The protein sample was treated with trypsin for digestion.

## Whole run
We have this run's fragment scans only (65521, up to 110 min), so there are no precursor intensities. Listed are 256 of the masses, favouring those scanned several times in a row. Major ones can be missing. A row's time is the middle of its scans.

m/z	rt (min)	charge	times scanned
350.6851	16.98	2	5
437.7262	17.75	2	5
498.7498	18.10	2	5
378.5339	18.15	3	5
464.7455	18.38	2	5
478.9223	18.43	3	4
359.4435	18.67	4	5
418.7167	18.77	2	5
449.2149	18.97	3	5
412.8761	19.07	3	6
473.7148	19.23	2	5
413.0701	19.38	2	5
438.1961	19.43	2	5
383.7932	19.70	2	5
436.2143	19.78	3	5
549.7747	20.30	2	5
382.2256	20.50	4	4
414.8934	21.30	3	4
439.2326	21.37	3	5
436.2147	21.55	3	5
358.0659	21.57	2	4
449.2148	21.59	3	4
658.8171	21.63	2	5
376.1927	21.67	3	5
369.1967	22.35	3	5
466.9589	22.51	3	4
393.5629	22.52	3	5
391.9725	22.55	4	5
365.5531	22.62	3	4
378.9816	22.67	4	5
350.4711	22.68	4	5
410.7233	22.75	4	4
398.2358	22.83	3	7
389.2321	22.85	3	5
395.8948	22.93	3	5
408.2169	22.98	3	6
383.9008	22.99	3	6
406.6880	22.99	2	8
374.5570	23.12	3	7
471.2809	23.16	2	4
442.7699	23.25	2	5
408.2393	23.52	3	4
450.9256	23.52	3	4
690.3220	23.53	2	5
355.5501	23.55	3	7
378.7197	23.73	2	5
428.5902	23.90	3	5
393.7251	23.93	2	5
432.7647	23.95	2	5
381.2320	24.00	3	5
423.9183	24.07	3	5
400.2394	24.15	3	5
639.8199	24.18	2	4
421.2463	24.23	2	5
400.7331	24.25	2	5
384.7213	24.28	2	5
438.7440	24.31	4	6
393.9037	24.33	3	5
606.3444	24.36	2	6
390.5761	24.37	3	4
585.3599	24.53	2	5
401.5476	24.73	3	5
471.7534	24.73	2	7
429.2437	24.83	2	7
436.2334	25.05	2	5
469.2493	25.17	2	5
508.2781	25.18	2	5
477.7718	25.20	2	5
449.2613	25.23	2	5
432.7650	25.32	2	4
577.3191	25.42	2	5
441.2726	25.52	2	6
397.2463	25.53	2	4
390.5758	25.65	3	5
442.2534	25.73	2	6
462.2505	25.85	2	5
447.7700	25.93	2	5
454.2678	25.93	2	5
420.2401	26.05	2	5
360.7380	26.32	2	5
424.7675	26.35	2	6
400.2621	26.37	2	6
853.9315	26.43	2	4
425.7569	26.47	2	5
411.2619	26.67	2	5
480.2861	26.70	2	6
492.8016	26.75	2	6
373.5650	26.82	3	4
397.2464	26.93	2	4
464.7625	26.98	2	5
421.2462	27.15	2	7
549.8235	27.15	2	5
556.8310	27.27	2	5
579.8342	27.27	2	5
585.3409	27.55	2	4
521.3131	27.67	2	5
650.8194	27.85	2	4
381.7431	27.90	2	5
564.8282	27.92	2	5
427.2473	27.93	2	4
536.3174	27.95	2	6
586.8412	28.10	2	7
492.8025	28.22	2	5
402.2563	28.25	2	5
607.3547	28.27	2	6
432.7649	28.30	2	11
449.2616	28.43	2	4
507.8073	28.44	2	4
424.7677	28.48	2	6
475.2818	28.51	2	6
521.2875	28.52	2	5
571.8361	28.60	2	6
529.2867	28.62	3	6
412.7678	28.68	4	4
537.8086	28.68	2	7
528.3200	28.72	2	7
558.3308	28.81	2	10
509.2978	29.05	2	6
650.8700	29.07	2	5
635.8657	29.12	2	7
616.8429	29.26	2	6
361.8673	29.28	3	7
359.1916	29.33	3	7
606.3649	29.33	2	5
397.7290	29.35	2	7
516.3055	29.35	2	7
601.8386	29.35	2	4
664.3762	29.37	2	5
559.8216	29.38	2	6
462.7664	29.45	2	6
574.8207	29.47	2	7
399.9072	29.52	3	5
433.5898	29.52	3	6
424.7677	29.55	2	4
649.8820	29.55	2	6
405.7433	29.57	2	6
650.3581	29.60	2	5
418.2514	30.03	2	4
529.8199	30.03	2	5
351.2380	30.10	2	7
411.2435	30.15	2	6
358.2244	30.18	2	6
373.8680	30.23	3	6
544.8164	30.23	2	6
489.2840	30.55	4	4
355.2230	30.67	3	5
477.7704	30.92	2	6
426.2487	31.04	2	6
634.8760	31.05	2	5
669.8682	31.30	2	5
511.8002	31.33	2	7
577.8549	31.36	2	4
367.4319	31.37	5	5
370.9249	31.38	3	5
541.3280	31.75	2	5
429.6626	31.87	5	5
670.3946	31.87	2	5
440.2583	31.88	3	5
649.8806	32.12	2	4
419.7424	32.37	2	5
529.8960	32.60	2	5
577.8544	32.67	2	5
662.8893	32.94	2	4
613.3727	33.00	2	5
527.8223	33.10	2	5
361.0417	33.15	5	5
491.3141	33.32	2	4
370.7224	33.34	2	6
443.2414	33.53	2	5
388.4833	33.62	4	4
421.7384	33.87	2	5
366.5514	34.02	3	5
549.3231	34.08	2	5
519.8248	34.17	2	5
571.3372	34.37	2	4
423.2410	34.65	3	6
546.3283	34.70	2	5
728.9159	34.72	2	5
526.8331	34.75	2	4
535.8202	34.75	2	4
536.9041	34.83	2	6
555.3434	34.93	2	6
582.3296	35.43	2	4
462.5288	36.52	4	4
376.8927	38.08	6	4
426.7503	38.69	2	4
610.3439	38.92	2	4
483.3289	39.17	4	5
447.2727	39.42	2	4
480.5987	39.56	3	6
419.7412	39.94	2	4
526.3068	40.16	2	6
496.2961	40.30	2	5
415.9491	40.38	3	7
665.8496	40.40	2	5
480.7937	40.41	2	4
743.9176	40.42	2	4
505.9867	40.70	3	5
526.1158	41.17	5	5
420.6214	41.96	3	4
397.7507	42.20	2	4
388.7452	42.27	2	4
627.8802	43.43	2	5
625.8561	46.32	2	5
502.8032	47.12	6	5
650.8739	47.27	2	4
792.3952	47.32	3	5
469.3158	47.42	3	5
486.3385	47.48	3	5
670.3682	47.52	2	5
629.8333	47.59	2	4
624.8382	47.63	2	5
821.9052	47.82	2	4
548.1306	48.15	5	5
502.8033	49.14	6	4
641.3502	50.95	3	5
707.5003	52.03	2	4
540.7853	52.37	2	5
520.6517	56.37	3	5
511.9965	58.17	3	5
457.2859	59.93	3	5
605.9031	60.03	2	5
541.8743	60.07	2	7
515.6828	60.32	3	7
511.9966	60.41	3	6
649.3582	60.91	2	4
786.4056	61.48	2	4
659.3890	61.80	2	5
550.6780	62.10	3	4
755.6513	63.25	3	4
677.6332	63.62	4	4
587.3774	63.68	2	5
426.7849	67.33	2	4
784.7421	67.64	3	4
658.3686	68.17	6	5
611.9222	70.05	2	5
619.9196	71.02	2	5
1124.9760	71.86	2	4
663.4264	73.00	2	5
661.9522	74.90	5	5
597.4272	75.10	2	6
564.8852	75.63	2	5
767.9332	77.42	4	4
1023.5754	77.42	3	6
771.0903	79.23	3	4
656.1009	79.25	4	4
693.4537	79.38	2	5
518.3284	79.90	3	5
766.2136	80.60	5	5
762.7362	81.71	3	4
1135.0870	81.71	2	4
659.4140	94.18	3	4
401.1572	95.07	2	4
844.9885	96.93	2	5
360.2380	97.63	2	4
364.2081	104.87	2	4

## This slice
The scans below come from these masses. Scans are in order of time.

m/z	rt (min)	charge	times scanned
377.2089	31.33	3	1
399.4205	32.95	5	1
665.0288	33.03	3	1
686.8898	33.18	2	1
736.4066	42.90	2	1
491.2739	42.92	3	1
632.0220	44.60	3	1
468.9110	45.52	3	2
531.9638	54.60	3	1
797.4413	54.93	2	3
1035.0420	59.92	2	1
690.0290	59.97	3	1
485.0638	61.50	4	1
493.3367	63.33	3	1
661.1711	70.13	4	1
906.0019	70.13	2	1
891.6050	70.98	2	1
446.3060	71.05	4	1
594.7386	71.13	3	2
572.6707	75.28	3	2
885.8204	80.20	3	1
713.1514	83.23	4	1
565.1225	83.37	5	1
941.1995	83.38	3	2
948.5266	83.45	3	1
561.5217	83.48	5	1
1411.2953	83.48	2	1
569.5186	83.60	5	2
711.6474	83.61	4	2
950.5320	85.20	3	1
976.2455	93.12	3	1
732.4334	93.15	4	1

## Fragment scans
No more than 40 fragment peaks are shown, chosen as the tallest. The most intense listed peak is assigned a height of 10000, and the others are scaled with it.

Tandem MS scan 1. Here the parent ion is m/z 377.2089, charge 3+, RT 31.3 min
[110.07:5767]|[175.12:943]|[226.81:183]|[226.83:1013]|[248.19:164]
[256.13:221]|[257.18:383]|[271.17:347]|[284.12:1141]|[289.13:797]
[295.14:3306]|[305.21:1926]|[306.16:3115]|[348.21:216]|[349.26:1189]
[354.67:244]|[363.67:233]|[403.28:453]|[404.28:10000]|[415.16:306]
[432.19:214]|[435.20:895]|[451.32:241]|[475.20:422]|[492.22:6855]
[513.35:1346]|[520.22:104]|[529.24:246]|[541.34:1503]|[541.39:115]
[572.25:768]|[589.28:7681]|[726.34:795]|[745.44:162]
Peak annotations: 110.07 imm(H), 175.12 y1, 271.17 b2(2+), 284.12 int PGE, 289.13 y2-NH3, 295.14 y5(2+), 305.21 intact tag, 306.16 y2, 348.21 b4(2+), 354.67 y6-H2O(2+), 363.67 y6(2+), 404.28 b1, 415.16 int PGEM, 435.20 y3, 475.20 y4-NH3, 492.22 y4, 513.35 a2, 541.34 b2, 572.25 y5-NH3, 589.28 y5, 726.34 y6
Best match: [TMTpro]-VHPGEMR
Confidence: 99%
Could also be: none

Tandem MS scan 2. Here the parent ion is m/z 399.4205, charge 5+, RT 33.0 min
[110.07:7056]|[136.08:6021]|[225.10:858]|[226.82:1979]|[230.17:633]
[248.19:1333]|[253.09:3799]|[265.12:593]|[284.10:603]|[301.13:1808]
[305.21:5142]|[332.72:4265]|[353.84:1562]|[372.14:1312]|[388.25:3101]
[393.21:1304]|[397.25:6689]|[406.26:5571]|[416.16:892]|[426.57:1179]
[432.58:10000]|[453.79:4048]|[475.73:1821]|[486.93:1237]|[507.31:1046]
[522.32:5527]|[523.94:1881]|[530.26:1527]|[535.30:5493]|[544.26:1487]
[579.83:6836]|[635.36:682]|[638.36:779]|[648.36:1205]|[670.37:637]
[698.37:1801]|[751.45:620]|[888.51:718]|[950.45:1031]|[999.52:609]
Peak annotations: 110.07 imm(H), 136.08 imm(Y), 225.10 int HD-CO, 253.09 int HD, 301.13 int YH, 305.21 intact tag, 332.72 y3(2+), 397.25 y4(2+), 406.26 b1, 416.16 int YHD, 432.58 y8(3+), 453.79 y5(2+), 475.73 b5(2+), 486.93 y9(3+), 507.31 a2, 522.32 y6(2+), 535.30 b2, 544.26 b6(2+), 579.83 y7(2+), 648.36 y8(2+), 670.37 a3, 698.37 b3, 950.45 b5
Best match: [TMTpro]-TEYHDHLEGK[TMTpro]R
Confidence: 99%
Could also be: none

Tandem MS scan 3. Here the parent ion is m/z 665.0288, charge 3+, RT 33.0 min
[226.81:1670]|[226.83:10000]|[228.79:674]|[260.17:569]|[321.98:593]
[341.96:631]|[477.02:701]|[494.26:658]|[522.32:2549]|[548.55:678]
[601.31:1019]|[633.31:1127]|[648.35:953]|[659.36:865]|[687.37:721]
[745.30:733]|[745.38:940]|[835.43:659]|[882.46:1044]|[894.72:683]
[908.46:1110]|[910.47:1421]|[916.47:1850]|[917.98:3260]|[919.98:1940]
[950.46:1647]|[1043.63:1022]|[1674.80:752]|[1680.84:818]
Peak annotations: 522.32 y6(2+), 659.36 precursor-NH3(3+), 835.43 b4, 950.46 b5, 1043.63 y6
Best match: [TMTpro]-TEYHDHLEGK[TMTpro]R
Confidence: 90%
Could also be: none

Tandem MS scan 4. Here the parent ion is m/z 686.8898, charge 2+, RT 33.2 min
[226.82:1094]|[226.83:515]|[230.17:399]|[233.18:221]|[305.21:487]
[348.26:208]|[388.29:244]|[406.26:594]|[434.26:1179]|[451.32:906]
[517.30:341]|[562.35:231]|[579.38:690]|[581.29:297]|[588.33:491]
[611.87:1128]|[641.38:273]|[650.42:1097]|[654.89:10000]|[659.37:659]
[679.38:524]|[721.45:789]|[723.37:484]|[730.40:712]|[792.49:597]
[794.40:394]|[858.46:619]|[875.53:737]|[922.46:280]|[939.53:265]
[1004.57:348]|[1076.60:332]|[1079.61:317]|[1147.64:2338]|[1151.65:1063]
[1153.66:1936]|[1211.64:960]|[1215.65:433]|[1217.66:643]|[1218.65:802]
Peak annotations: 305.21 intact tag, 406.26 a1, 434.26 b1, 451.32 y1, 517.30 b2-CH4SO, 562.35 y2-NH3, 579.38 y2, 581.29 b2, 588.33 b3-CH4SO, 650.42 y3, 654.89 precursor-CH4SO(2+), 659.37 b4-CH4SO, 721.45 y4, 723.37 b4, 730.40 b5-CH4SO, 792.49 y5, 794.40 b5, 858.46 b6-CH4SO, 875.53 y6-CH4SO, 922.46 b6, 939.53 y6
Best match: [TMTpro]-EM[Oxidation]AAAQK[TMTpro]
Confidence: 99%
Could also be: none

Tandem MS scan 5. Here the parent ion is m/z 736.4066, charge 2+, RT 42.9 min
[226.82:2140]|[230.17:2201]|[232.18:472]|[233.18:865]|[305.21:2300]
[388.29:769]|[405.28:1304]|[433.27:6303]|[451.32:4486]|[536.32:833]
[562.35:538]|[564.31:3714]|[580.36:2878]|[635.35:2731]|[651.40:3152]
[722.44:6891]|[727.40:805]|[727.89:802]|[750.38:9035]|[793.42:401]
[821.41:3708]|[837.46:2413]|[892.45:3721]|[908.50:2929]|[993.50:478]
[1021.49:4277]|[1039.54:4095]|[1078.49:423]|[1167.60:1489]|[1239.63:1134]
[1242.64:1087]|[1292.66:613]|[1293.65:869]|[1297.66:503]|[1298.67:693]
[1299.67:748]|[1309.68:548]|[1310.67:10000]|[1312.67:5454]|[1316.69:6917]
Peak annotations: 305.21 intact tag, 405.28 a1, 433.27 b1, 451.32 y1, 536.32 a2, 562.35 y2-H2O, 564.31 b2, 580.36 y2, 635.35 b3, 651.40 y3, 722.44 y4, 727.40 precursor-H2O(2+), 727.89 precursor-NH3(2+), 750.38 b4, 793.42 a5, 821.41 b5, 837.46 y5, 892.45 b6, 908.50 y6, 993.50 a7, 1021.49 b7, 1039.54 y7
Best match: [TMTpro]-QMADAAEK[TMTpro]
Confidence: 99%
Could also be: none

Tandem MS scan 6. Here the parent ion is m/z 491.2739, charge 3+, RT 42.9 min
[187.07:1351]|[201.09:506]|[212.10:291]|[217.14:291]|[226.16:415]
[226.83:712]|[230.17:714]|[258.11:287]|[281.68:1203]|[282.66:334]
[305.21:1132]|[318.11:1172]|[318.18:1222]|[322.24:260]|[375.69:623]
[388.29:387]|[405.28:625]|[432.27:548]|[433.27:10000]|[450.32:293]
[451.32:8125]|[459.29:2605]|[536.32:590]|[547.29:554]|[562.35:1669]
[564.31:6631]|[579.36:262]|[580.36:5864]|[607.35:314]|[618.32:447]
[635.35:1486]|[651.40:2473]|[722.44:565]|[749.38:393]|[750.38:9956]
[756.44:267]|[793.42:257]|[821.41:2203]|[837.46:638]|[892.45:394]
Same neutral mass as scan 5, in a different charge state and at about the same time. Shared peaks include that scan's b4, b5, b6, y1, y2, y3, y4 and y5.
Peak annotations: 187.07 int AD, 201.09 int AE, 226.16 y1(2+), 258.11 int ADA, 281.68 y2-H2O(2+), 305.21 intact tag, 318.11 int MAD, 405.28 a1, 433.27 b1, 451.32 y1, 536.32 a2, 547.29 b2-NH3, 562.35 y2-H2O, 564.31 b2, 580.36 y2, 607.35 a3, 618.32 b3-NH3, 635.35 b3, 651.40 y3, 722.44 y4, 750.38 b4, 793.42 a5, 821.41 b5, 837.46 y5, 892.45 b6
Best match: [TMTpro]-QMADAAEK[TMTpro]
Confidence: 99%
Could also be: none

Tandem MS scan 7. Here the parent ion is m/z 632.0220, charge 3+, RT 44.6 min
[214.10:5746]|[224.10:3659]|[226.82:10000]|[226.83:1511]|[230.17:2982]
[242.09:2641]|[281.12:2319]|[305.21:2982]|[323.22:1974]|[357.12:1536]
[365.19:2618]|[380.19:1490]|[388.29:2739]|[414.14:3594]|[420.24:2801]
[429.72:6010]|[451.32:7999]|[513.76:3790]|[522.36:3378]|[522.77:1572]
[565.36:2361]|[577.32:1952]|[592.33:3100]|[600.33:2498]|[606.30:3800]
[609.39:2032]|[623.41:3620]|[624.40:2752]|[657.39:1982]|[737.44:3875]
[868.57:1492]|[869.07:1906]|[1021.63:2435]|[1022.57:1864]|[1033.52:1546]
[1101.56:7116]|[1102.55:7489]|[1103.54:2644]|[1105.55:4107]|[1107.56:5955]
Peak annotations: 305.21 intact tag, 365.19 b4(2+), 429.72 b5(2+), 451.32 y1, 513.76 b7-H2O(2+), 522.36 y2, 522.77 b7(2+), 592.33 b3, 609.39 y3, 737.44 y4
Best match: [TMTpro]-SAEHEVSLQSAK[TMTpro]
Confidence: 99%
Could also be: none

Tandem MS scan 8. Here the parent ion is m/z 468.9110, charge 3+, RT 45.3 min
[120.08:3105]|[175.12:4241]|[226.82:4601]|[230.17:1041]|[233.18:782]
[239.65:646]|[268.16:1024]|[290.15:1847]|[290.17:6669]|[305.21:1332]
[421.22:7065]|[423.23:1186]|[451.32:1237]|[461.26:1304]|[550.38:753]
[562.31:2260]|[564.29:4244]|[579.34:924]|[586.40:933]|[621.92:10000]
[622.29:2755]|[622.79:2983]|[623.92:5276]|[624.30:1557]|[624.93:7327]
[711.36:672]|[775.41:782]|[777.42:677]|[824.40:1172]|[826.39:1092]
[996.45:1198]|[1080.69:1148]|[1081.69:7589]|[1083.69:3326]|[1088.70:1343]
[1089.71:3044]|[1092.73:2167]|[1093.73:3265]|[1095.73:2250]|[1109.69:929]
Peak annotations: 120.08 imm(F), 175.12 y1, 239.65 y3(2+), 290.17 y4(2+), 305.21 intact tag, 421.22 y6(2+), 461.26 y3-NH3, 562.31 y4-NH3, 564.29 b3, 579.34 y4, 711.36 b4, 824.40 y6-NH3, 826.39 b5, 996.45 y8-NH3
Best match: [TMTpro]-SGDFDTFRR
Confidence: 99%
Could also be: none

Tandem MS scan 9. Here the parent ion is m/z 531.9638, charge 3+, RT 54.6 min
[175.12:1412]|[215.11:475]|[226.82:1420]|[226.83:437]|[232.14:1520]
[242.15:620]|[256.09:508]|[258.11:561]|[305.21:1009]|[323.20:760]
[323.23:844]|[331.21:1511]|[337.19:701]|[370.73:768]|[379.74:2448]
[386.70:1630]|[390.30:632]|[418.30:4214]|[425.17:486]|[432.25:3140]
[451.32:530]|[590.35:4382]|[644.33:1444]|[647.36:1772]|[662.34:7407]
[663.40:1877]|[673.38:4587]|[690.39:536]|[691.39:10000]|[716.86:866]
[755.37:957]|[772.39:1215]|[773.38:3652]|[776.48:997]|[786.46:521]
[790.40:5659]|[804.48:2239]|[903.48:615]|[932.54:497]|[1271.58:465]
Peak annotations: 175.12 y1, 215.11 y2-NH3, 232.14 y2, 242.15 int LQ, 258.11 int QE, 305.21 intact tag, 331.21 y3, 386.70 y7-H2O(2+), 390.30 a1, 418.30 b1, 432.25 y4, 590.35 b3, 644.33 y6-H2O, 662.34 y6, 673.38 b4-H2O, 691.39 b4, 772.39 y7-H2O, 773.38 y7-NH3, 776.48 a5, 786.46 b5-H2O, 790.40 y7, 804.48 b5, 903.48 y8, 932.54 b6
Best match: [TMTpro]-IN[Deamidated]GTLQETTVGR
Confidence: 95%
Could also be: none

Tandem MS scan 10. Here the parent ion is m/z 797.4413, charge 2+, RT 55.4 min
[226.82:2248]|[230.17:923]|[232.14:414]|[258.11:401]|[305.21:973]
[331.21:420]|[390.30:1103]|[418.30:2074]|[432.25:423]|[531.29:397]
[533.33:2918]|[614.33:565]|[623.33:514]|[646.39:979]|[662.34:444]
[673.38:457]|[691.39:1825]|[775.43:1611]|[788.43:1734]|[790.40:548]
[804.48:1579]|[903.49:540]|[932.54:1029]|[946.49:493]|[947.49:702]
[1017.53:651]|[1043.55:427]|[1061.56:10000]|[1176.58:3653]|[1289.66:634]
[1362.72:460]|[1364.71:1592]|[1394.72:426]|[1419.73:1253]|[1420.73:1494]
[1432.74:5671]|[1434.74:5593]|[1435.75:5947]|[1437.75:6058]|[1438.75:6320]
The same neutral mass as scan 9, in a different charge state. Shared peaks include scan 9's b5, b6, y2, y3, y4, y6, y7 and y8.
Peak annotations: 232.14 y2, 305.21 intact tag, 331.21 y3, 390.30 a1, 418.30 b1, 432.25 y4, 533.33 b2, 662.34 y6, 673.38 b4-H2O, 691.39 b4, 788.43 precursor-H2O(2+), 790.40 y7, 804.48 b5, 903.49 y8, 932.54 b6, 1043.55 y10-H2O, 1061.56 y10, 1176.58 y11
Best match: [TMTpro]-IN[Deamidated]GTLQETTVGR
Confidence: 99%
Could also be: none

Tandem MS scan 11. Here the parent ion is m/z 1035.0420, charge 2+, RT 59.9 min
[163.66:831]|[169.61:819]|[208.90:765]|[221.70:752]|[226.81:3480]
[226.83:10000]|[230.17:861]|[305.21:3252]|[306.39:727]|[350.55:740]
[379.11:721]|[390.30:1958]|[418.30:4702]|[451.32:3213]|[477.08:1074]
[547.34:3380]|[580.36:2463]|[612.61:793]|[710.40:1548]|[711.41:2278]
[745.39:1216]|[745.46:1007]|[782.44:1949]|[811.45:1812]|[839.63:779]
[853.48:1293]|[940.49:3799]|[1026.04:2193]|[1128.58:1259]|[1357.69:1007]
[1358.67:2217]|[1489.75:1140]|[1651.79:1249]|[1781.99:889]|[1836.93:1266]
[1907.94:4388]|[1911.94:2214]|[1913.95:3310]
Peak annotations: 305.21 intact tag, 390.30 a1, 418.30 b1, 451.32 y1, 547.34 b2, 580.36 y2, 710.40 b3, 711.41 y3, 782.44 y4, 811.45 b4, 853.48 y5, 940.49 b5, 1026.04 precursor-NH3(2+), 1128.58 b7, 1357.69 b10, 1358.67 y10
Best match: [TMTpro]-IEYTESTSAAMEK[TMTpro] selected as M+1
Confidence: 99%
Could also be: none

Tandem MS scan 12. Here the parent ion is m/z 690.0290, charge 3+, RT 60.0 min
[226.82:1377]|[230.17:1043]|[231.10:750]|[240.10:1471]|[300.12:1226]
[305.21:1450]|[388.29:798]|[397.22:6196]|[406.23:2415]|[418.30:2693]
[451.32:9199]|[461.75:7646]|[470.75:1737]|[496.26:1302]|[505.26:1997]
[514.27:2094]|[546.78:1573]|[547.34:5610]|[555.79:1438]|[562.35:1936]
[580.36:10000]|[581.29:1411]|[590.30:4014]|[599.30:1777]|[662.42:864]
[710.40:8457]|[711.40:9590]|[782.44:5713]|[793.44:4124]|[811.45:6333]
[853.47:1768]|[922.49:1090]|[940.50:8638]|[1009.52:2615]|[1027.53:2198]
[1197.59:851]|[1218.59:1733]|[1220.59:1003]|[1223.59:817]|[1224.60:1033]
Peak annotations: 231.10 int TE, 305.21 intact tag, 418.30 b1, 451.32 y1, 547.34 b2, 562.35 y2-H2O, 580.36 y2, 710.40 b3, 711.40 y3, 782.44 y4, 793.44 b4-H2O, 811.45 b4, 853.47 y5, 922.49 b5-H2O, 940.50 b5, 1009.52 b6-H2O, 1027.53 b6, 1197.59 b8-H2O
Best match: [TMTpro]-IEYTESTSAAMEK[TMTpro]
Confidence: 85%
Could also be: [TMTpro]-IEYTESSTAAMEK[TMTpro] (confidence 15%)
These differ by one swap of neighbours.

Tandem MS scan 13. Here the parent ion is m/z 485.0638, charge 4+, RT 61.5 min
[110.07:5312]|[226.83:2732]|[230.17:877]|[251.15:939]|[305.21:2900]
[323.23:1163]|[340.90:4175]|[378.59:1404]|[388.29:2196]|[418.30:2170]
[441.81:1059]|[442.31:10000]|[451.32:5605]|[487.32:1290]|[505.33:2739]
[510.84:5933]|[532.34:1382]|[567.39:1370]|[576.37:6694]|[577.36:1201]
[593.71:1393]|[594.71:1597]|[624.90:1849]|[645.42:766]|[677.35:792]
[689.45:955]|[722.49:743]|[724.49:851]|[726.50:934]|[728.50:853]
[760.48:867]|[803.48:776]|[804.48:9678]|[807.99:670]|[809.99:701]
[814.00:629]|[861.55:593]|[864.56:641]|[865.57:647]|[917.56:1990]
Peak annotations: 110.07 imm(H), 251.15 int LH, 305.21 intact tag, 340.90 y3(3+), 378.59 y4(3+), 418.30 b1, 442.31 y2(2+), 451.32 y1, 487.32 b2-H2O, 505.33 b2, 510.84 y3(2+), 567.39 y4(2+), 576.37 b3, 624.90 y5(2+), 689.45 b4, 760.48 y8(2+), 804.48 b5, 917.56 b6
Best match: [TMTpro]-LSALDLHK[TMTpro]K[TMTpro]
Confidence: 99%
Could also be: none

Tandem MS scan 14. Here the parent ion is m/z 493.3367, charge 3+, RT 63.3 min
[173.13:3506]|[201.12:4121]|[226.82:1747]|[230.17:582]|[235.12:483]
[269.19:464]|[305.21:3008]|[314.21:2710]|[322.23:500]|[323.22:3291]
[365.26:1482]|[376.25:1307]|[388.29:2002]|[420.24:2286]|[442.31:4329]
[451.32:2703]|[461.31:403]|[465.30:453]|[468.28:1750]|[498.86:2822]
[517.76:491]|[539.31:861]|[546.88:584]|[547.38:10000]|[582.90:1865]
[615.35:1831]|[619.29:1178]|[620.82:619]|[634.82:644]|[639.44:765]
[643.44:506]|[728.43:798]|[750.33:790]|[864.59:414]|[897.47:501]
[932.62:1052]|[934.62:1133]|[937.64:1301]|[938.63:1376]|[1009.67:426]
Peak annotations: 173.13 a2, 201.12 b2, 305.21 intact tag, 314.21 b3, 442.31 y2(2+), 451.32 y1, 498.86 y3(2+), 547.38 y4(2+), 582.90 y5(2+), 639.44 y6(2+), 643.44 int PLK[TMTpro], 1009.67 b7-H2O
Best match: SLLAPLK[TMTpro]K[TMTpro]
Confidence: 99%
Could also be: none

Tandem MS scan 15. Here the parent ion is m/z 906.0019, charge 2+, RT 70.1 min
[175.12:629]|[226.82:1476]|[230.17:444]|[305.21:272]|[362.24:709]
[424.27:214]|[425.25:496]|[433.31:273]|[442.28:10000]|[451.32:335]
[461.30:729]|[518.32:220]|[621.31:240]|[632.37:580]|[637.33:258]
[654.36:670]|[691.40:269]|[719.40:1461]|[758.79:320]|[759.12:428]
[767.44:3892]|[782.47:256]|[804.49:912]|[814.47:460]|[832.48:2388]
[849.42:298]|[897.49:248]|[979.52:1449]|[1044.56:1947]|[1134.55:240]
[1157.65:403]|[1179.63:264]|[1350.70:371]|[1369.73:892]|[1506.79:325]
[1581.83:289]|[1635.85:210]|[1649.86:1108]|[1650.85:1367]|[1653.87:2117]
Peak annotations: 175.12 y1, 305.21 intact tag, 362.24 b1, 424.27 y4-H2O, 425.25 y4-NH3, 433.31 a2, 442.28 y4, 461.30 b2, 518.32 b3, 632.37 b4, 637.33 y6-NH3, 654.36 y6, 691.40 a5, 719.40 b5, 767.44 y7, 804.49 a6, 814.47 b6-H2O, 832.48 b6, 897.49 precursor-NH3(2+), 979.52 y9, 1044.56 b8, 1157.65 b9, 1179.63 y11, 1350.70 y13, 1369.73 b11
Best match: [TMTpro]-GVGNSIPDIPDPVAR
Confidence: 99%
Could also be: none

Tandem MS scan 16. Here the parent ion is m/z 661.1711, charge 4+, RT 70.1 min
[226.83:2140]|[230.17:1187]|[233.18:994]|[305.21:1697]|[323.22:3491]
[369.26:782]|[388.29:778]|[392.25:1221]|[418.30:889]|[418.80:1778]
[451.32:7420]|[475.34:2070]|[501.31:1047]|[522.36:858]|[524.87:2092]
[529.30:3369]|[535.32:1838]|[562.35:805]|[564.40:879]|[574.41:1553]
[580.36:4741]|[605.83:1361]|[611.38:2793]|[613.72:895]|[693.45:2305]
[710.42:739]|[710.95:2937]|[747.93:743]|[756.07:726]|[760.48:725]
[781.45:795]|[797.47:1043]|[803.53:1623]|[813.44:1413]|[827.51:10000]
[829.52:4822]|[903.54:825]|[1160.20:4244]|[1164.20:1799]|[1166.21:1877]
Peak annotations: 305.21 intact tag, 369.26 b1(2+), 418.80 b2(2+), 451.32 y1, 475.34 b3(2+), 524.87 b4(2+), 564.40 y2, 574.41 b5(2+), 611.38 y8(2+), 613.72 b11(3+), 710.95 b8(2+), 747.93 y11(2+), 760.48 b9(2+), 797.47 y12(2+), 803.53 y5, 903.54 y14(2+)
Best match: [TMTpro]-K[TMTpro]VLVVSADVYRPAAIK[TMTpro]
Confidence: 99%
Could also be: none

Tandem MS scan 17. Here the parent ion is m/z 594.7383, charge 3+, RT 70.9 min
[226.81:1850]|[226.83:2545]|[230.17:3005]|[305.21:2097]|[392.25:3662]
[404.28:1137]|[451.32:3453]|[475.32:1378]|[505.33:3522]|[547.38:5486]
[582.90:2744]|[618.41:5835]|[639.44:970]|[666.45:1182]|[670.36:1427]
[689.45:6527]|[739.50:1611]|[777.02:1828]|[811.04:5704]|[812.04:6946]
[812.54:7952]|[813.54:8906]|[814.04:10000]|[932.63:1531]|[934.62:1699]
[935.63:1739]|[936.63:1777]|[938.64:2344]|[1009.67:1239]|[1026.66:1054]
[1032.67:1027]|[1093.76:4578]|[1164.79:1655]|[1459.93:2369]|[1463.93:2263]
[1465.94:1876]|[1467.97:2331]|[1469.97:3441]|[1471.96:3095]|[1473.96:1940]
Against scan 14, the neutral mass is about 304.20 Da heavier. The peaks in common include scan 14's y1, y4(2+), y5(2+) and y6(2+). Moved by the same mass: scan 14's b2 to 505.33, b3 to 618.41.
Peak annotations: 305.21 intact tag, 392.25 b1, 451.32 y1, 505.33 b2, 547.38 y4(2+), 582.90 y5(2+), 618.41 b3, 639.44 y6(2+), 666.45 b7(2+), 689.45 b4, 1093.76 y4, 1164.79 y5
Best match: [TMTpro]-SLLAPLK[TMTpro]K[TMTpro]
Confidence: 99%
Could also be: none

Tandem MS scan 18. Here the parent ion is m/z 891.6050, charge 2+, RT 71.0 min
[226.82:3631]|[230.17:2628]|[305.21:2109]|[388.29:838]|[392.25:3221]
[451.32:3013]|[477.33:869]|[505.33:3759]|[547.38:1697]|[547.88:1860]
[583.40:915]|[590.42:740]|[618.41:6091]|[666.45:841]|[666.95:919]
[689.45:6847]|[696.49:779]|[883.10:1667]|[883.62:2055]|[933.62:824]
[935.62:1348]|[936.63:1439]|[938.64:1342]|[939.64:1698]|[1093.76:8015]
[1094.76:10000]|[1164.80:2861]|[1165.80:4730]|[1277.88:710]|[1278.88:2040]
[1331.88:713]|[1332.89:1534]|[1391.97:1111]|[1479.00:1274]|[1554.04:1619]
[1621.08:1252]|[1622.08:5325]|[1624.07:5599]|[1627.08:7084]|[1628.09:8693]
Same neutral mass as scan 17, in a different charge state and at about the same time. The peaks in common include that scan's b2, b3, b4, b7(2+), y1, y4, y4(2+) and y5.
Peak annotations: 305.21 intact tag, 392.25 b1, 451.32 y1, 477.33 a2, 505.33 b2, 547.38 y4(2+), 547.88 y4(2+) isotope, 590.42 a3, 618.41 b3, 666.45 b7(2+), 666.95 b7(2+) isotope, 689.45 b4, 883.10 precursor-NH3(2+), 883.62 y2, 1093.76 y4, 1094.76 y4 isotope, 1164.80 y5, 1277.88 y6, 1331.88 b7
Best match: [TMTpro]-SLLAPLK[TMTpro]K[TMTpro]
Confidence: 99%
Could also be: none

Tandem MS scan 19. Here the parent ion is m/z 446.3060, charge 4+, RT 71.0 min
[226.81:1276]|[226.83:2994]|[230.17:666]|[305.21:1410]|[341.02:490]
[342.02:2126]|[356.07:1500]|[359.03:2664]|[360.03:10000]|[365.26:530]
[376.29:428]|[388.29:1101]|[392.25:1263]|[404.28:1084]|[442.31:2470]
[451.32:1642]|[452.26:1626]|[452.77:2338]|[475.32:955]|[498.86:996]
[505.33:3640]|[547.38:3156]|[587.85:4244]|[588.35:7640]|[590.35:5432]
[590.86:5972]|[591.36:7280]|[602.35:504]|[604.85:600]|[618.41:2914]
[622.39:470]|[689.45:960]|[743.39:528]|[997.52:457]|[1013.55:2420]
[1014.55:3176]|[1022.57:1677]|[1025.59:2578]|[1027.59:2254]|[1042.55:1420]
Same neutral mass as scan 18, at another charge and at about the same time. Shared peaks include that scan's b1, b2, b3, b4, y1 and y4(2+).
Peak annotations: 305.21 intact tag, 365.26 y4(3+), 392.25 b1, 442.31 y2(2+), 451.32 y1, 498.86 y3(2+), 505.33 b2, 547.38 y4(2+), 618.41 b3, 689.45 b4
Best match: [TMTpro]-SLLAPLK[TMTpro]K[TMTpro]
Confidence: 99%
Could also be: none

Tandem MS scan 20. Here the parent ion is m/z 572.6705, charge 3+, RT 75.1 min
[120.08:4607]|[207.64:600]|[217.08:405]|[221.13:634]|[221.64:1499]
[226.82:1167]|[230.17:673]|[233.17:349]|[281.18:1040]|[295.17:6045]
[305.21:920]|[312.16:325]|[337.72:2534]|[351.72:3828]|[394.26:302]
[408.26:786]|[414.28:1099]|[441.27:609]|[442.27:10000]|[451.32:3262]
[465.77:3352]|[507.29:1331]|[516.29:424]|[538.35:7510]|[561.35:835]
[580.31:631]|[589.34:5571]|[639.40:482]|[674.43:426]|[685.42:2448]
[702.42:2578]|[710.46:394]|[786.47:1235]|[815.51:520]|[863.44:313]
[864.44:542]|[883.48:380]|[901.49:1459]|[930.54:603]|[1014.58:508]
Peak annotations: 120.08 imm(F), 217.08 int DT, 221.64 b1(2+), 295.17 b2(2+), 305.21 intact tag, 351.72 b3(2+), 408.26 b4(2+), 414.28 a1, 442.27 b1, 451.32 y1, 465.77 b5(2+), 507.29 b6-H2O(2+), 516.29 b6(2+), 538.35 y2, 561.35 a2, 589.34 b2, 674.43 a3, 685.42 y3, 702.42 b3, 786.47 y4, 815.51 b4, 883.48 y5-H2O, 901.49 y5, 930.54 b5, 1014.58 y6
Best match: [TMTpro]-HFLLDTFSK[TMTpro]
Confidence: 99%
Could also be: none

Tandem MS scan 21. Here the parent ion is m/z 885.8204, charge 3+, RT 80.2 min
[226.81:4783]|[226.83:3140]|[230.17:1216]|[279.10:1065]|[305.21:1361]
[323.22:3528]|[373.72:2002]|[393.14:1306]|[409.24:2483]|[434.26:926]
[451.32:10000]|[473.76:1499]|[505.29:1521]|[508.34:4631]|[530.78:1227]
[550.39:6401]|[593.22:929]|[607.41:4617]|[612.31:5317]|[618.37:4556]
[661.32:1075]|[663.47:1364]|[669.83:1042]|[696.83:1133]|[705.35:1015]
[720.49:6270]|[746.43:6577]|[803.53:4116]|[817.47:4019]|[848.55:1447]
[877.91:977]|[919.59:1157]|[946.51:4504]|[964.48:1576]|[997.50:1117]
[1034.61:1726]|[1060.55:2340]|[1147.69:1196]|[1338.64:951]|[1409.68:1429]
Peak annotations: 279.10 int YD, 305.21 intact tag, 393.14 int NYD, 434.26 b1, 451.32 y1, 505.29 b2, 550.39 y2, 618.37 b3, 663.47 y3, 720.49 y4, 746.43 b4, 817.47 b5, 848.55 y5, 919.59 y6, 946.51 b6, 1034.61 y7, 1060.55 b7, 1147.69 y8, 1338.64 b9, 1409.68 b10
Best match: [TMTpro]-EALQAENYDAVIDAQGLVK[TMTpro]
Confidence: 99%
Could also be: none

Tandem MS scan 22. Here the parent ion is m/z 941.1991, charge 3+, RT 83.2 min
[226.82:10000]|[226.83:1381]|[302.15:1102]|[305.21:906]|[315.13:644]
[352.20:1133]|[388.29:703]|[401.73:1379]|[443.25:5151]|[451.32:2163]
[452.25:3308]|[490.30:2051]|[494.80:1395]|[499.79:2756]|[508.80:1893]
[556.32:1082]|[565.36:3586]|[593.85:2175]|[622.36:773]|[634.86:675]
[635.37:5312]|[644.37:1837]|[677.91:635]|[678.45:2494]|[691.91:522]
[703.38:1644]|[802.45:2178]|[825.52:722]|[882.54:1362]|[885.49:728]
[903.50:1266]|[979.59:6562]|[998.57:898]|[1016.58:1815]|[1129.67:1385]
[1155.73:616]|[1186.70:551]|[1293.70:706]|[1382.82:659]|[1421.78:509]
Peak annotations: 302.15 int PGF, 305.21 intact tag, 315.13 int QGE, 352.20 b3(2+), 401.73 b4(2+), 443.25 b5-H2O(2+), 451.32 y1, 452.25 b5(2+), 490.30 y6(2+), 499.79 b6-H2O(2+), 508.80 b6(2+), 556.32 b2, 565.36 y2, 593.85 b8(2+), 635.37 b9-H2O(2+), 644.37 b9(2+), 678.45 y3, 691.91 b10-H2O(2+), 703.38 b3, 802.45 b4, 825.52 y4, 882.54 y5, 885.49 b5-H2O, 903.50 b5, 979.59 y6, 998.57 b6-H2O, 1016.58 b6, 1129.67 b7, 1186.70 b8, 1293.70 y9, 1382.82 b10-H2O, 1421.78 y10
Best match: [TMTpro]-NHFVTILGTIQGEQPGFINK[TMTpro]
Confidence: 99%
Could also be: none

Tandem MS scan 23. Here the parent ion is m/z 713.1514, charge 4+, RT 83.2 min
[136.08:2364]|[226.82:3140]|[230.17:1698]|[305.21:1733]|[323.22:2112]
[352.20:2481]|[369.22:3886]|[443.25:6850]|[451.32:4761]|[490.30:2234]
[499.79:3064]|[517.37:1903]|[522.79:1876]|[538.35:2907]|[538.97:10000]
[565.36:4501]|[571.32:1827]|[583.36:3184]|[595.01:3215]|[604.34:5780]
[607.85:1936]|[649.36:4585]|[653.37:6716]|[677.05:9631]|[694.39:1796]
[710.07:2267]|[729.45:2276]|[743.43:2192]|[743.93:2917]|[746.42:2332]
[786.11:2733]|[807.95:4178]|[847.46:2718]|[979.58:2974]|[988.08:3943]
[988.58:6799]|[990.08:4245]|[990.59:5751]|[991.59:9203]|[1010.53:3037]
Peak annotations: 305.21 intact tag, 352.20 b3(2+), 451.32 y1, 490.30 y6(2+), 522.79 b6(2+), 565.36 y2, 607.85 b8(2+), 649.36 b9-H2O(2+), 979.58 y6
Best match: [TMTpro]-NHFVT[Formyl]ILGTIQGEQPGFINK[TMTpro]
Confidence: 35%
Could also be: none

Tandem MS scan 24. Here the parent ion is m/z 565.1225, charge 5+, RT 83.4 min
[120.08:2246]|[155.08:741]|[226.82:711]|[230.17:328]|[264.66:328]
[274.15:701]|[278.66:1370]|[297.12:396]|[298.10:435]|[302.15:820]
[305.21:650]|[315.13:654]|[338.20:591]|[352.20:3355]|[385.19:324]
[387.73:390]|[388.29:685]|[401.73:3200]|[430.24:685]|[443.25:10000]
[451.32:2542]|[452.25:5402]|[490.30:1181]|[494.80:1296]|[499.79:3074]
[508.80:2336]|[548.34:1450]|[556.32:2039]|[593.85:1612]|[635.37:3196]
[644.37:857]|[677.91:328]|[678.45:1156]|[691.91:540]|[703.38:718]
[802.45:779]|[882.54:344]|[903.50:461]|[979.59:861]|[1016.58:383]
The same neutral mass as scan 22, in a different charge state and at about the same time. Recurring here: that scan's b6(2+), b8(2+), b9(2+), y1, y3, y5, y6 and y6(2+).
Peak annotations: 120.08 imm(F), 155.08 int PG, 278.66 b2(2+), 297.12 int QGE-H2O, 302.15 int PGF, 305.21 intact tag, 315.13 int QGE, 352.20 b3(2+), 401.73 b4(2+), 443.25 b5-H2O(2+), 451.32 y1, 452.25 b5(2+), 490.30 y6(2+), 499.79 b6-H2O(2+), 508.80 b6(2+), 548.34 y2-NH3, 556.32 b2, 593.85 b8(2+), 635.37 b9-H2O(2+), 644.37 b9(2+), 678.45 y3, 691.91 b10-H2O(2+), 703.38 b3, 802.45 b4, 882.54 y5, 903.50 b5, 979.59 y6, 1016.58 b6
Best match: [TMTpro]-NHFVTILGTIQGEQPGFINK[TMTpro]
Confidence: 99%
Could also be: none

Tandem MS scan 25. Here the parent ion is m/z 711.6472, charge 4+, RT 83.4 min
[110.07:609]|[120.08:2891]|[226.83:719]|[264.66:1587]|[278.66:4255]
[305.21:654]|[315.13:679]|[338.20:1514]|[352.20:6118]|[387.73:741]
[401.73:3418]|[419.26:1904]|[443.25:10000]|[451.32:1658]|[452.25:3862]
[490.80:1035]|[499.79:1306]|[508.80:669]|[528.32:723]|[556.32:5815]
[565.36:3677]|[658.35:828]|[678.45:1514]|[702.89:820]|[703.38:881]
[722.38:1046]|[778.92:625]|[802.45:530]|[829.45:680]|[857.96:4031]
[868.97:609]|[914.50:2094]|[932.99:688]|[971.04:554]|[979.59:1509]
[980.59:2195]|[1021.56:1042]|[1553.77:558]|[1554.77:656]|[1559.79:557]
Compared with scan 24, the neutral mass is about 21.98 Da heavier. Shared peaks include that scan's b3(2+), b4, b4(2+), b5(2+), b6(2+), y1, y3 and y6.
Peak annotations: 110.07 imm(H), 120.08 imm(F), 278.66 b2(2+), 305.21 intact tag, 352.20 b3(2+), 401.73 b4(2+), 419.26 b1, 443.25 b5-H2O(2+), 451.32 y1, 452.25 b5(2+), 499.79 b6-H2O(2+), 508.80 b6(2+), 528.32 a2, 556.32 b2, 565.36 y2, 658.35 y9(2+), 678.45 y3, 703.38 b3, 722.38 y10(2+), 778.92 y11(2+), 802.45 b4, 829.45 y12(2+), 857.96 y13(2+), 868.97 b13(2+), 914.50 y14(2+), 932.99 b14(2+), 971.04 y15(2+), 979.59 y6, 1021.56 y16(2+)
Best match: [TMTpro]-NHFVTILGTIQGEQPGFINK[TMTpro] with a sodium ion in place of a proton (+21.982 Da) (unlocalised)
Confidence: 90%
Could also be: none

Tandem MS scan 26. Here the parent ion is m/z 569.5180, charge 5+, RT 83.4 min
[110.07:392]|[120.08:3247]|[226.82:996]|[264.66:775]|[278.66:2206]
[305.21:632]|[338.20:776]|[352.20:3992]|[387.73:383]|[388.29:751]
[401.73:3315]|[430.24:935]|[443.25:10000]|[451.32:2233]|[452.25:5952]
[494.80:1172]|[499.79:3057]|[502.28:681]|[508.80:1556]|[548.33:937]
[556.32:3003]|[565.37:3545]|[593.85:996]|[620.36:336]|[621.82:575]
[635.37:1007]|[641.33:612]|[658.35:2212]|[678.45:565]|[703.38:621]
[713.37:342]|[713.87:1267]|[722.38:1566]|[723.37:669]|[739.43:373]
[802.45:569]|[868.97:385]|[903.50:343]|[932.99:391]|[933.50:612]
The same neutral mass as scan 25, in a different charge state and at about the same time. Recurring here: scan 25's b6(2+), b13(2+), b14(2+), y1, y2, y3, y9(2+) and y10(2+).
Peak annotations: 110.07 imm(H), 120.08 imm(F), 278.66 b2(2+), 305.21 intact tag, 352.20 b3(2+), 401.73 b4(2+), 443.25 b5-H2O(2+), 451.32 y1, 452.25 b5(2+), 499.79 b6-H2O(2+), 508.80 b6(2+), 548.33 y2-NH3, 556.32 b2, 565.37 y2, 593.85 b8(2+), 635.37 b9-H2O(2+), 658.35 y9(2+), 678.45 y3, 703.38 b3, 713.37 y10-H2O(2+), 713.87 y10-NH3(2+), 722.38 y10(2+), 802.45 b4, 868.97 b13(2+), 903.50 b5, 932.99 b14(2+), 933.50 b14(2+) isotope
Best match: [TMTpro]-NHFVTILGTIQGEQPGFINK[TMTpro], carrying a sodium ion in place of a proton (+21.982 Da) at an undetermined site
Confidence: 90%
Could also be: none

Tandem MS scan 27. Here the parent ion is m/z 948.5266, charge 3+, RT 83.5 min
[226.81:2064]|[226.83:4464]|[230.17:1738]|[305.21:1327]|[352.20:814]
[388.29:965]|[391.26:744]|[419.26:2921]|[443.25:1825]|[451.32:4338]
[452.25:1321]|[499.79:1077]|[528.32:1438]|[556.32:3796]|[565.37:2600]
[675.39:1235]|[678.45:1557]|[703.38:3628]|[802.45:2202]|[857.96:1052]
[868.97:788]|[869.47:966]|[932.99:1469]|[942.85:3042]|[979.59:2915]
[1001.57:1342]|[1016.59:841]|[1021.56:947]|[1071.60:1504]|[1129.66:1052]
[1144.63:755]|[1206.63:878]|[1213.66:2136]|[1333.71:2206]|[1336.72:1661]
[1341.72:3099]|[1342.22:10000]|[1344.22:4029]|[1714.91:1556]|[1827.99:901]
Same neutral mass as scan 25, in a different charge state and at about the same time. The peaks in common include that scan's b13(2+), b14(2+), y1, y2, y3, y6, y13(2+) and y16(2+).
Peak annotations: 305.21 intact tag, 352.20 b3(2+), 391.26 a1, 419.26 b1, 443.25 b5-H2O(2+), 451.32 y1, 452.25 b5(2+), 499.79 b6-H2O(2+), 528.32 a2, 556.32 b2, 565.37 y2, 675.39 a3, 678.45 y3, 703.38 b3, 802.45 b4, 857.96 y13(2+), 868.97 b13(2+), 869.47 b13(2+) isotope, 932.99 b14(2+), 942.85 precursor-NH3(3+), 979.59 y6, 1016.59 b6, 1021.56 y16(2+), 1129.66 b7, 1144.63 y18(2+), 1714.91 y13, 1827.99 y14
Best match: [TMTpro]-NHFVTILGTIQGEQPGFINK[TMTpro] plus a sodium ion in place of a proton (+21.982 Da), site not determined
Confidence: 90%
Could also be: none

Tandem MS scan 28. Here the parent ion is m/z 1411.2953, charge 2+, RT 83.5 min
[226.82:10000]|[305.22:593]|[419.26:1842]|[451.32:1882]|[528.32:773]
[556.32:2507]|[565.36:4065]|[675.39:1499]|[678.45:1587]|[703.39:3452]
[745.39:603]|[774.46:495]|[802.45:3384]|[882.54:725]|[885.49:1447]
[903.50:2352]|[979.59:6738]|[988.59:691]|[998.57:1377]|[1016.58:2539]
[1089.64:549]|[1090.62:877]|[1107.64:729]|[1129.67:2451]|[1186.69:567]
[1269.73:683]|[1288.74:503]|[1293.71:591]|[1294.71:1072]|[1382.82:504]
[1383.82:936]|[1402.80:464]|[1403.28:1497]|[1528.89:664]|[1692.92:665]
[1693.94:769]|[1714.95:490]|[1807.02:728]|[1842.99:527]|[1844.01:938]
The same neutral mass as scan 24, in a different charge state and at about the same time. Shared peaks include that scan's b3, b4, b5, b6, y1, y3, y5 and y6.
Peak annotations: 305.22 intact tag, 419.26 b1, 451.32 y1, 528.32 a2, 556.32 b2, 565.36 y2, 675.39 a3, 678.45 y3, 703.39 b3, 774.46 a4, 802.45 b4, 882.54 y5, 885.49 b5-H2O, 903.50 b5, 979.59 y6, 988.59 a6, 998.57 b6-H2O, 1016.58 b6, 1090.62 y7-NH3, 1107.64 y7, 1129.67 b7, 1186.69 b8, 1269.73 b9-H2O, 1293.71 y9, 1382.82 b10-H2O, 1528.89 b11, 1692.92 y13, 1693.94 y13 isotope, 1714.95 b13, 1842.99 b14
Best match: [TMTpro]-NHFVTILGTIQGEQPGFINK[TMTpro]
Confidence: 99%
Could also be: none

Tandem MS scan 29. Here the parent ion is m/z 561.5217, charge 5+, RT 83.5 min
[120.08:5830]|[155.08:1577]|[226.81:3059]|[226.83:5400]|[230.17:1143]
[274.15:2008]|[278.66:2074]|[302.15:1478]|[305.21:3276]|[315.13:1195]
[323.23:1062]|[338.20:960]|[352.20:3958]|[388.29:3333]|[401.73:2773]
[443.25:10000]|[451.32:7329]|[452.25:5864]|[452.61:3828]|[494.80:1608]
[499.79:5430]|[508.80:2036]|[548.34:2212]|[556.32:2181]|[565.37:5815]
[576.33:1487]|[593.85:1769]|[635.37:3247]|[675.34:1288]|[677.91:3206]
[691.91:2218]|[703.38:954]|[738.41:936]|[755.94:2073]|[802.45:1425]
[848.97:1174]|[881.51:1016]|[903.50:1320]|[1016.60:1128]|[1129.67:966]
Relative to scan 22, this peptide measures about 18.00 Da lighter. Shared peaks include scan 22's b5, b5(2+), b6, b6(2+), b7, b8(2+), y1 and y2. Shifted by that mass, divided by the ion's charge: that scan's b9(2+) to 635.37.
Peak annotations: 120.08 imm(F), 155.08 int PG, 278.66 b2(2+), 302.15 int PGF, 305.21 intact tag, 315.13 int QGE, 352.20 b3(2+), 401.73 b4(2+), 443.25 b5-H2O(2+), 451.32 y1, 452.25 b5(2+), 499.79 b6-H2O(2+), 508.80 b6(2+), 548.34 y2-NH3, 556.32 b2, 565.37 y2, 593.85 b8(2+), 635.37 b9(2+), 691.91 b10(2+), 703.38 b3, 755.94 b11(2+), 802.45 b4, 848.97 b13(2+), 903.50 b5, 1016.60 b6, 1129.67 b7
Best match: [TMTpro]-NHFVTILGT[Dehydrated]IQGEQPGFINK[TMTpro]
Confidence: 90%
Could also be: none

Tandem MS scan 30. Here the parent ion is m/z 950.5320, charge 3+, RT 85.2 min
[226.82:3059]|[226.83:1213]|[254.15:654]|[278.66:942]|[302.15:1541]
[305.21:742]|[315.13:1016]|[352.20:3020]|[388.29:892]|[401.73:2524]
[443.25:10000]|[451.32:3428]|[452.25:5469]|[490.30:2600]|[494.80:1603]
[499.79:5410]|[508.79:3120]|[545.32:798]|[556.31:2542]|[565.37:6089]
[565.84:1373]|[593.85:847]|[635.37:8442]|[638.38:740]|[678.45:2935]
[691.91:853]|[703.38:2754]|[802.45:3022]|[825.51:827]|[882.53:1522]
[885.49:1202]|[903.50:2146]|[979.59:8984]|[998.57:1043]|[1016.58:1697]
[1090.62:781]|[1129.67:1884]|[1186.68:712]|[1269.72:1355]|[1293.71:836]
Relative to scan 24, the neutral mass is about 28.00 Da heavier. Recurring here: scan 24's b6, b6(2+), b8(2+), y1, y3, y5, y6 and y6(2+).
Peak annotations: 278.66 b2(2+), 302.15 int PGF, 305.21 intact tag, 315.13 int QGE, 352.20 b3(2+), 401.73 b4(2+), 443.25 b5-H2O(2+), 451.32 y1, 452.25 b5(2+), 490.30 y6(2+), 499.79 b6-H2O(2+), 508.79 b6(2+), 556.31 b2, 565.37 y2, 593.85 b8(2+), 678.45 y3, 703.38 b3, 802.45 b4, 825.51 y4, 882.53 y5, 885.49 b5-H2O, 903.50 b5, 979.59 y6, 998.57 b6-H2O, 1016.58 b6, 1090.62 y7-NH3, 1129.67 b7, 1186.68 b8, 1293.71 y9
Best match: [TMTpro]-NHFVTILGT[Formyl]IQGEQPGFINK[TMTpro]
Confidence: 75%
Could also be: none

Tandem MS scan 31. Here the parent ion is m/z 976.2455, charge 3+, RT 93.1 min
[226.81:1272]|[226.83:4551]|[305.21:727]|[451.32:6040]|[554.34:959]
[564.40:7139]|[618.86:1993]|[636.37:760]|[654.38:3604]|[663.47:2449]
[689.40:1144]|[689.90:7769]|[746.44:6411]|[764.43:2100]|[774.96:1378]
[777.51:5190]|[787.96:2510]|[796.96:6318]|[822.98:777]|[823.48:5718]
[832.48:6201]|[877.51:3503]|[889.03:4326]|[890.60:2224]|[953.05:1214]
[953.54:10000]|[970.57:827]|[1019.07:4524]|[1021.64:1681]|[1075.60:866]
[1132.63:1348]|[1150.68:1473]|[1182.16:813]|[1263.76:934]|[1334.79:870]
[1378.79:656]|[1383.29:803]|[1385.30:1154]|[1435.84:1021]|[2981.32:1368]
Peak annotations: 305.21 intact tag, 451.32 y1, 554.34 b6(2+), 564.40 y2, 618.86 b7(2+), 654.38 b8(2+), 663.47 y3, 689.90 b9(2+), 746.44 b10(2+), 774.96 y11(2+), 777.51 y4, 787.96 b11-H2O(2+), 796.96 b11(2+), 823.48 b12-H2O(2+), 832.48 b12(2+), 889.03 b13(2+), 890.60 y5, 953.54 b14(2+), 970.57 precursor-NH3(3+), 1019.07 b15(2+), 1021.64 y6, 1075.60 b16(2+), 1132.63 b17(2+), 1150.68 y7, 1182.16 b18(2+), 1263.76 y8, 1334.79 y9, 1378.79 b9, 1435.84 y10
Best match: [TMTpro]-AGNK[TMTpro]GAEAALTALEMINVLK[TMTpro]
Confidence: 99%
Could also be: none

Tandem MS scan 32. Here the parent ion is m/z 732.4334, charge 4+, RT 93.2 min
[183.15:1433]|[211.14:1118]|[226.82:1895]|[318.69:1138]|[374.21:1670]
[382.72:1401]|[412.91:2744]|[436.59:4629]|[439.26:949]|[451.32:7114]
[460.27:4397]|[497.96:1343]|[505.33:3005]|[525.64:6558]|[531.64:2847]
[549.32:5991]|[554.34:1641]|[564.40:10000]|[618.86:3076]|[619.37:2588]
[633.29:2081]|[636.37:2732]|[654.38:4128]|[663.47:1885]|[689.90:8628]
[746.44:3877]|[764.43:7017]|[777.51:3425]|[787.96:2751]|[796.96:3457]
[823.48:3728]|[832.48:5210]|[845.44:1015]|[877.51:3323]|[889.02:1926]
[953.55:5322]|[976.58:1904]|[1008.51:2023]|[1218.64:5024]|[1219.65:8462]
The same neutral mass as scan 31, in a different charge state and at about the same time. Recurring here: scan 31's b11(2+), b12(2+), b13(2+), b14(2+), y1, y2, y3 and y4.
Peak annotations: 451.32 y1, 554.34 b6(2+), 564.40 y2, 618.86 b7(2+), 654.38 b8(2+), 663.47 y3, 689.90 b9(2+), 746.44 b10(2+), 777.51 y4, 787.96 b11-H2O(2+), 796.96 b11(2+), 823.48 b12-H2O(2+), 832.48 b12(2+), 889.02 b13(2+), 953.55 b14(2+)
Best match: [TMTpro]-AGNK[TMTpro]GAEAALTALEMINVLK[TMTpro]
Confidence: 99%
Could also be: none
Probable co-eluting peptide: [TMTpro]-SLMQLVPIYVLSANGER [z=3] - 505.33 b2, 633.29 y6, 636.37 b3, 764.43 b4, 845.44 y8, 877.51 b5, 976.58 b6, 1008.51 y9, 1218.64 y11

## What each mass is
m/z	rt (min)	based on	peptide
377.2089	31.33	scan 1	[TMTpro]-VHPGEMR
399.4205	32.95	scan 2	[TMTpro]-TEYHDHLEGK[TMTpro]R
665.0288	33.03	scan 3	[TMTpro]-TEYHDHLEGK[TMTpro]R
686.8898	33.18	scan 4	[TMTpro]-EM[Oxidation]AAAQK[TMTpro]
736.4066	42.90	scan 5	[TMTpro]-QMADAAEK[TMTpro]
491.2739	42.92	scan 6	[TMTpro]-QMADAAEK[TMTpro]
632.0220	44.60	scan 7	[TMTpro]-SAEHEVSLQSAK[TMTpro]
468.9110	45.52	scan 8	[TMTpro]-SGDFDTFRR
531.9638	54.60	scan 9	[TMTpro]-IN[Deamidated]GTLQETTVGR
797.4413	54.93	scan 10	[TMTpro]-IN[Deamidated]GTLQETTVGR
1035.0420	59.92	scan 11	[TMTpro]-IEYTESTSAAMEK[TMTpro] selected as M+1
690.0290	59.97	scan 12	[TMTpro]-IEYTESTSAAMEK[TMTpro]
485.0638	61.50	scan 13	[TMTpro]-LSALDLHK[TMTpro]K[TMTpro]
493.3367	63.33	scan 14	SLLAPLK[TMTpro]K[TMTpro]
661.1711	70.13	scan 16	[TMTpro]-K[TMTpro]VLVVSADVYRPAAIK[TMTpro]
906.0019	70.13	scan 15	[TMTpro]-GVGNSIPDIPDPVAR
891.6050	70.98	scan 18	[TMTpro]-SLLAPLK[TMTpro]K[TMTpro]
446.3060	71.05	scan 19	[TMTpro]-SLLAPLK[TMTpro]K[TMTpro]
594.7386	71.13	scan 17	[TMTpro]-SLLAPLK[TMTpro]K[TMTpro]
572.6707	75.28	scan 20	[TMTpro]-HFLLDTFSK[TMTpro]
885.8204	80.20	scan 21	[TMTpro]-EALQAENYDAVIDAQGLVK[TMTpro]
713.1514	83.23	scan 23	[TMTpro]-NHFVT[Formyl]ILGTIQGEQPGFINK[TMTpro] (only a guess)
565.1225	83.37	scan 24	[TMTpro]-NHFVTILGTIQGEQPGFINK[TMTpro]
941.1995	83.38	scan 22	[TMTpro]-NHFVTILGTIQGEQPGFINK[TMTpro]
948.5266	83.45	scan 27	[TMTpro]-NHFVTILGTIQGEQPGFINK[TMTpro] with a sodium ion in place of a proton (+21.982 Da); the site is not settled
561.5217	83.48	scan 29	[TMTpro]-NHFVTILGT[Dehydrated]IQGEQPGFINK[TMTpro]
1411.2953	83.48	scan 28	[TMTpro]-NHFVTILGTIQGEQPGFINK[TMTpro]
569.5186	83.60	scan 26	[TMTpro]-NHFVTILGTIQGEQPGFINK[TMTpro] and a sodium ion in place of a proton (+21.982 Da), position not fixed by the fragments
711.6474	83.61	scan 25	[TMTpro]-NHFVTILGTIQGEQPGFINK[TMTpro] + a sodium ion in place of a proton (+21.982 Da) (site open)
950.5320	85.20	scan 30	[TMTpro]-NHFVTILGT[Formyl]IQGEQPGFINK[TMTpro] (uncertain)
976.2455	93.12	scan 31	[TMTpro]-AGNK[TMTpro]GAEAALTALEMINVLK[TMTpro]
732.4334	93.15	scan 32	[TMTpro]-AGNK[TMTpro]GAEAALTALEMINVLK[TMTpro]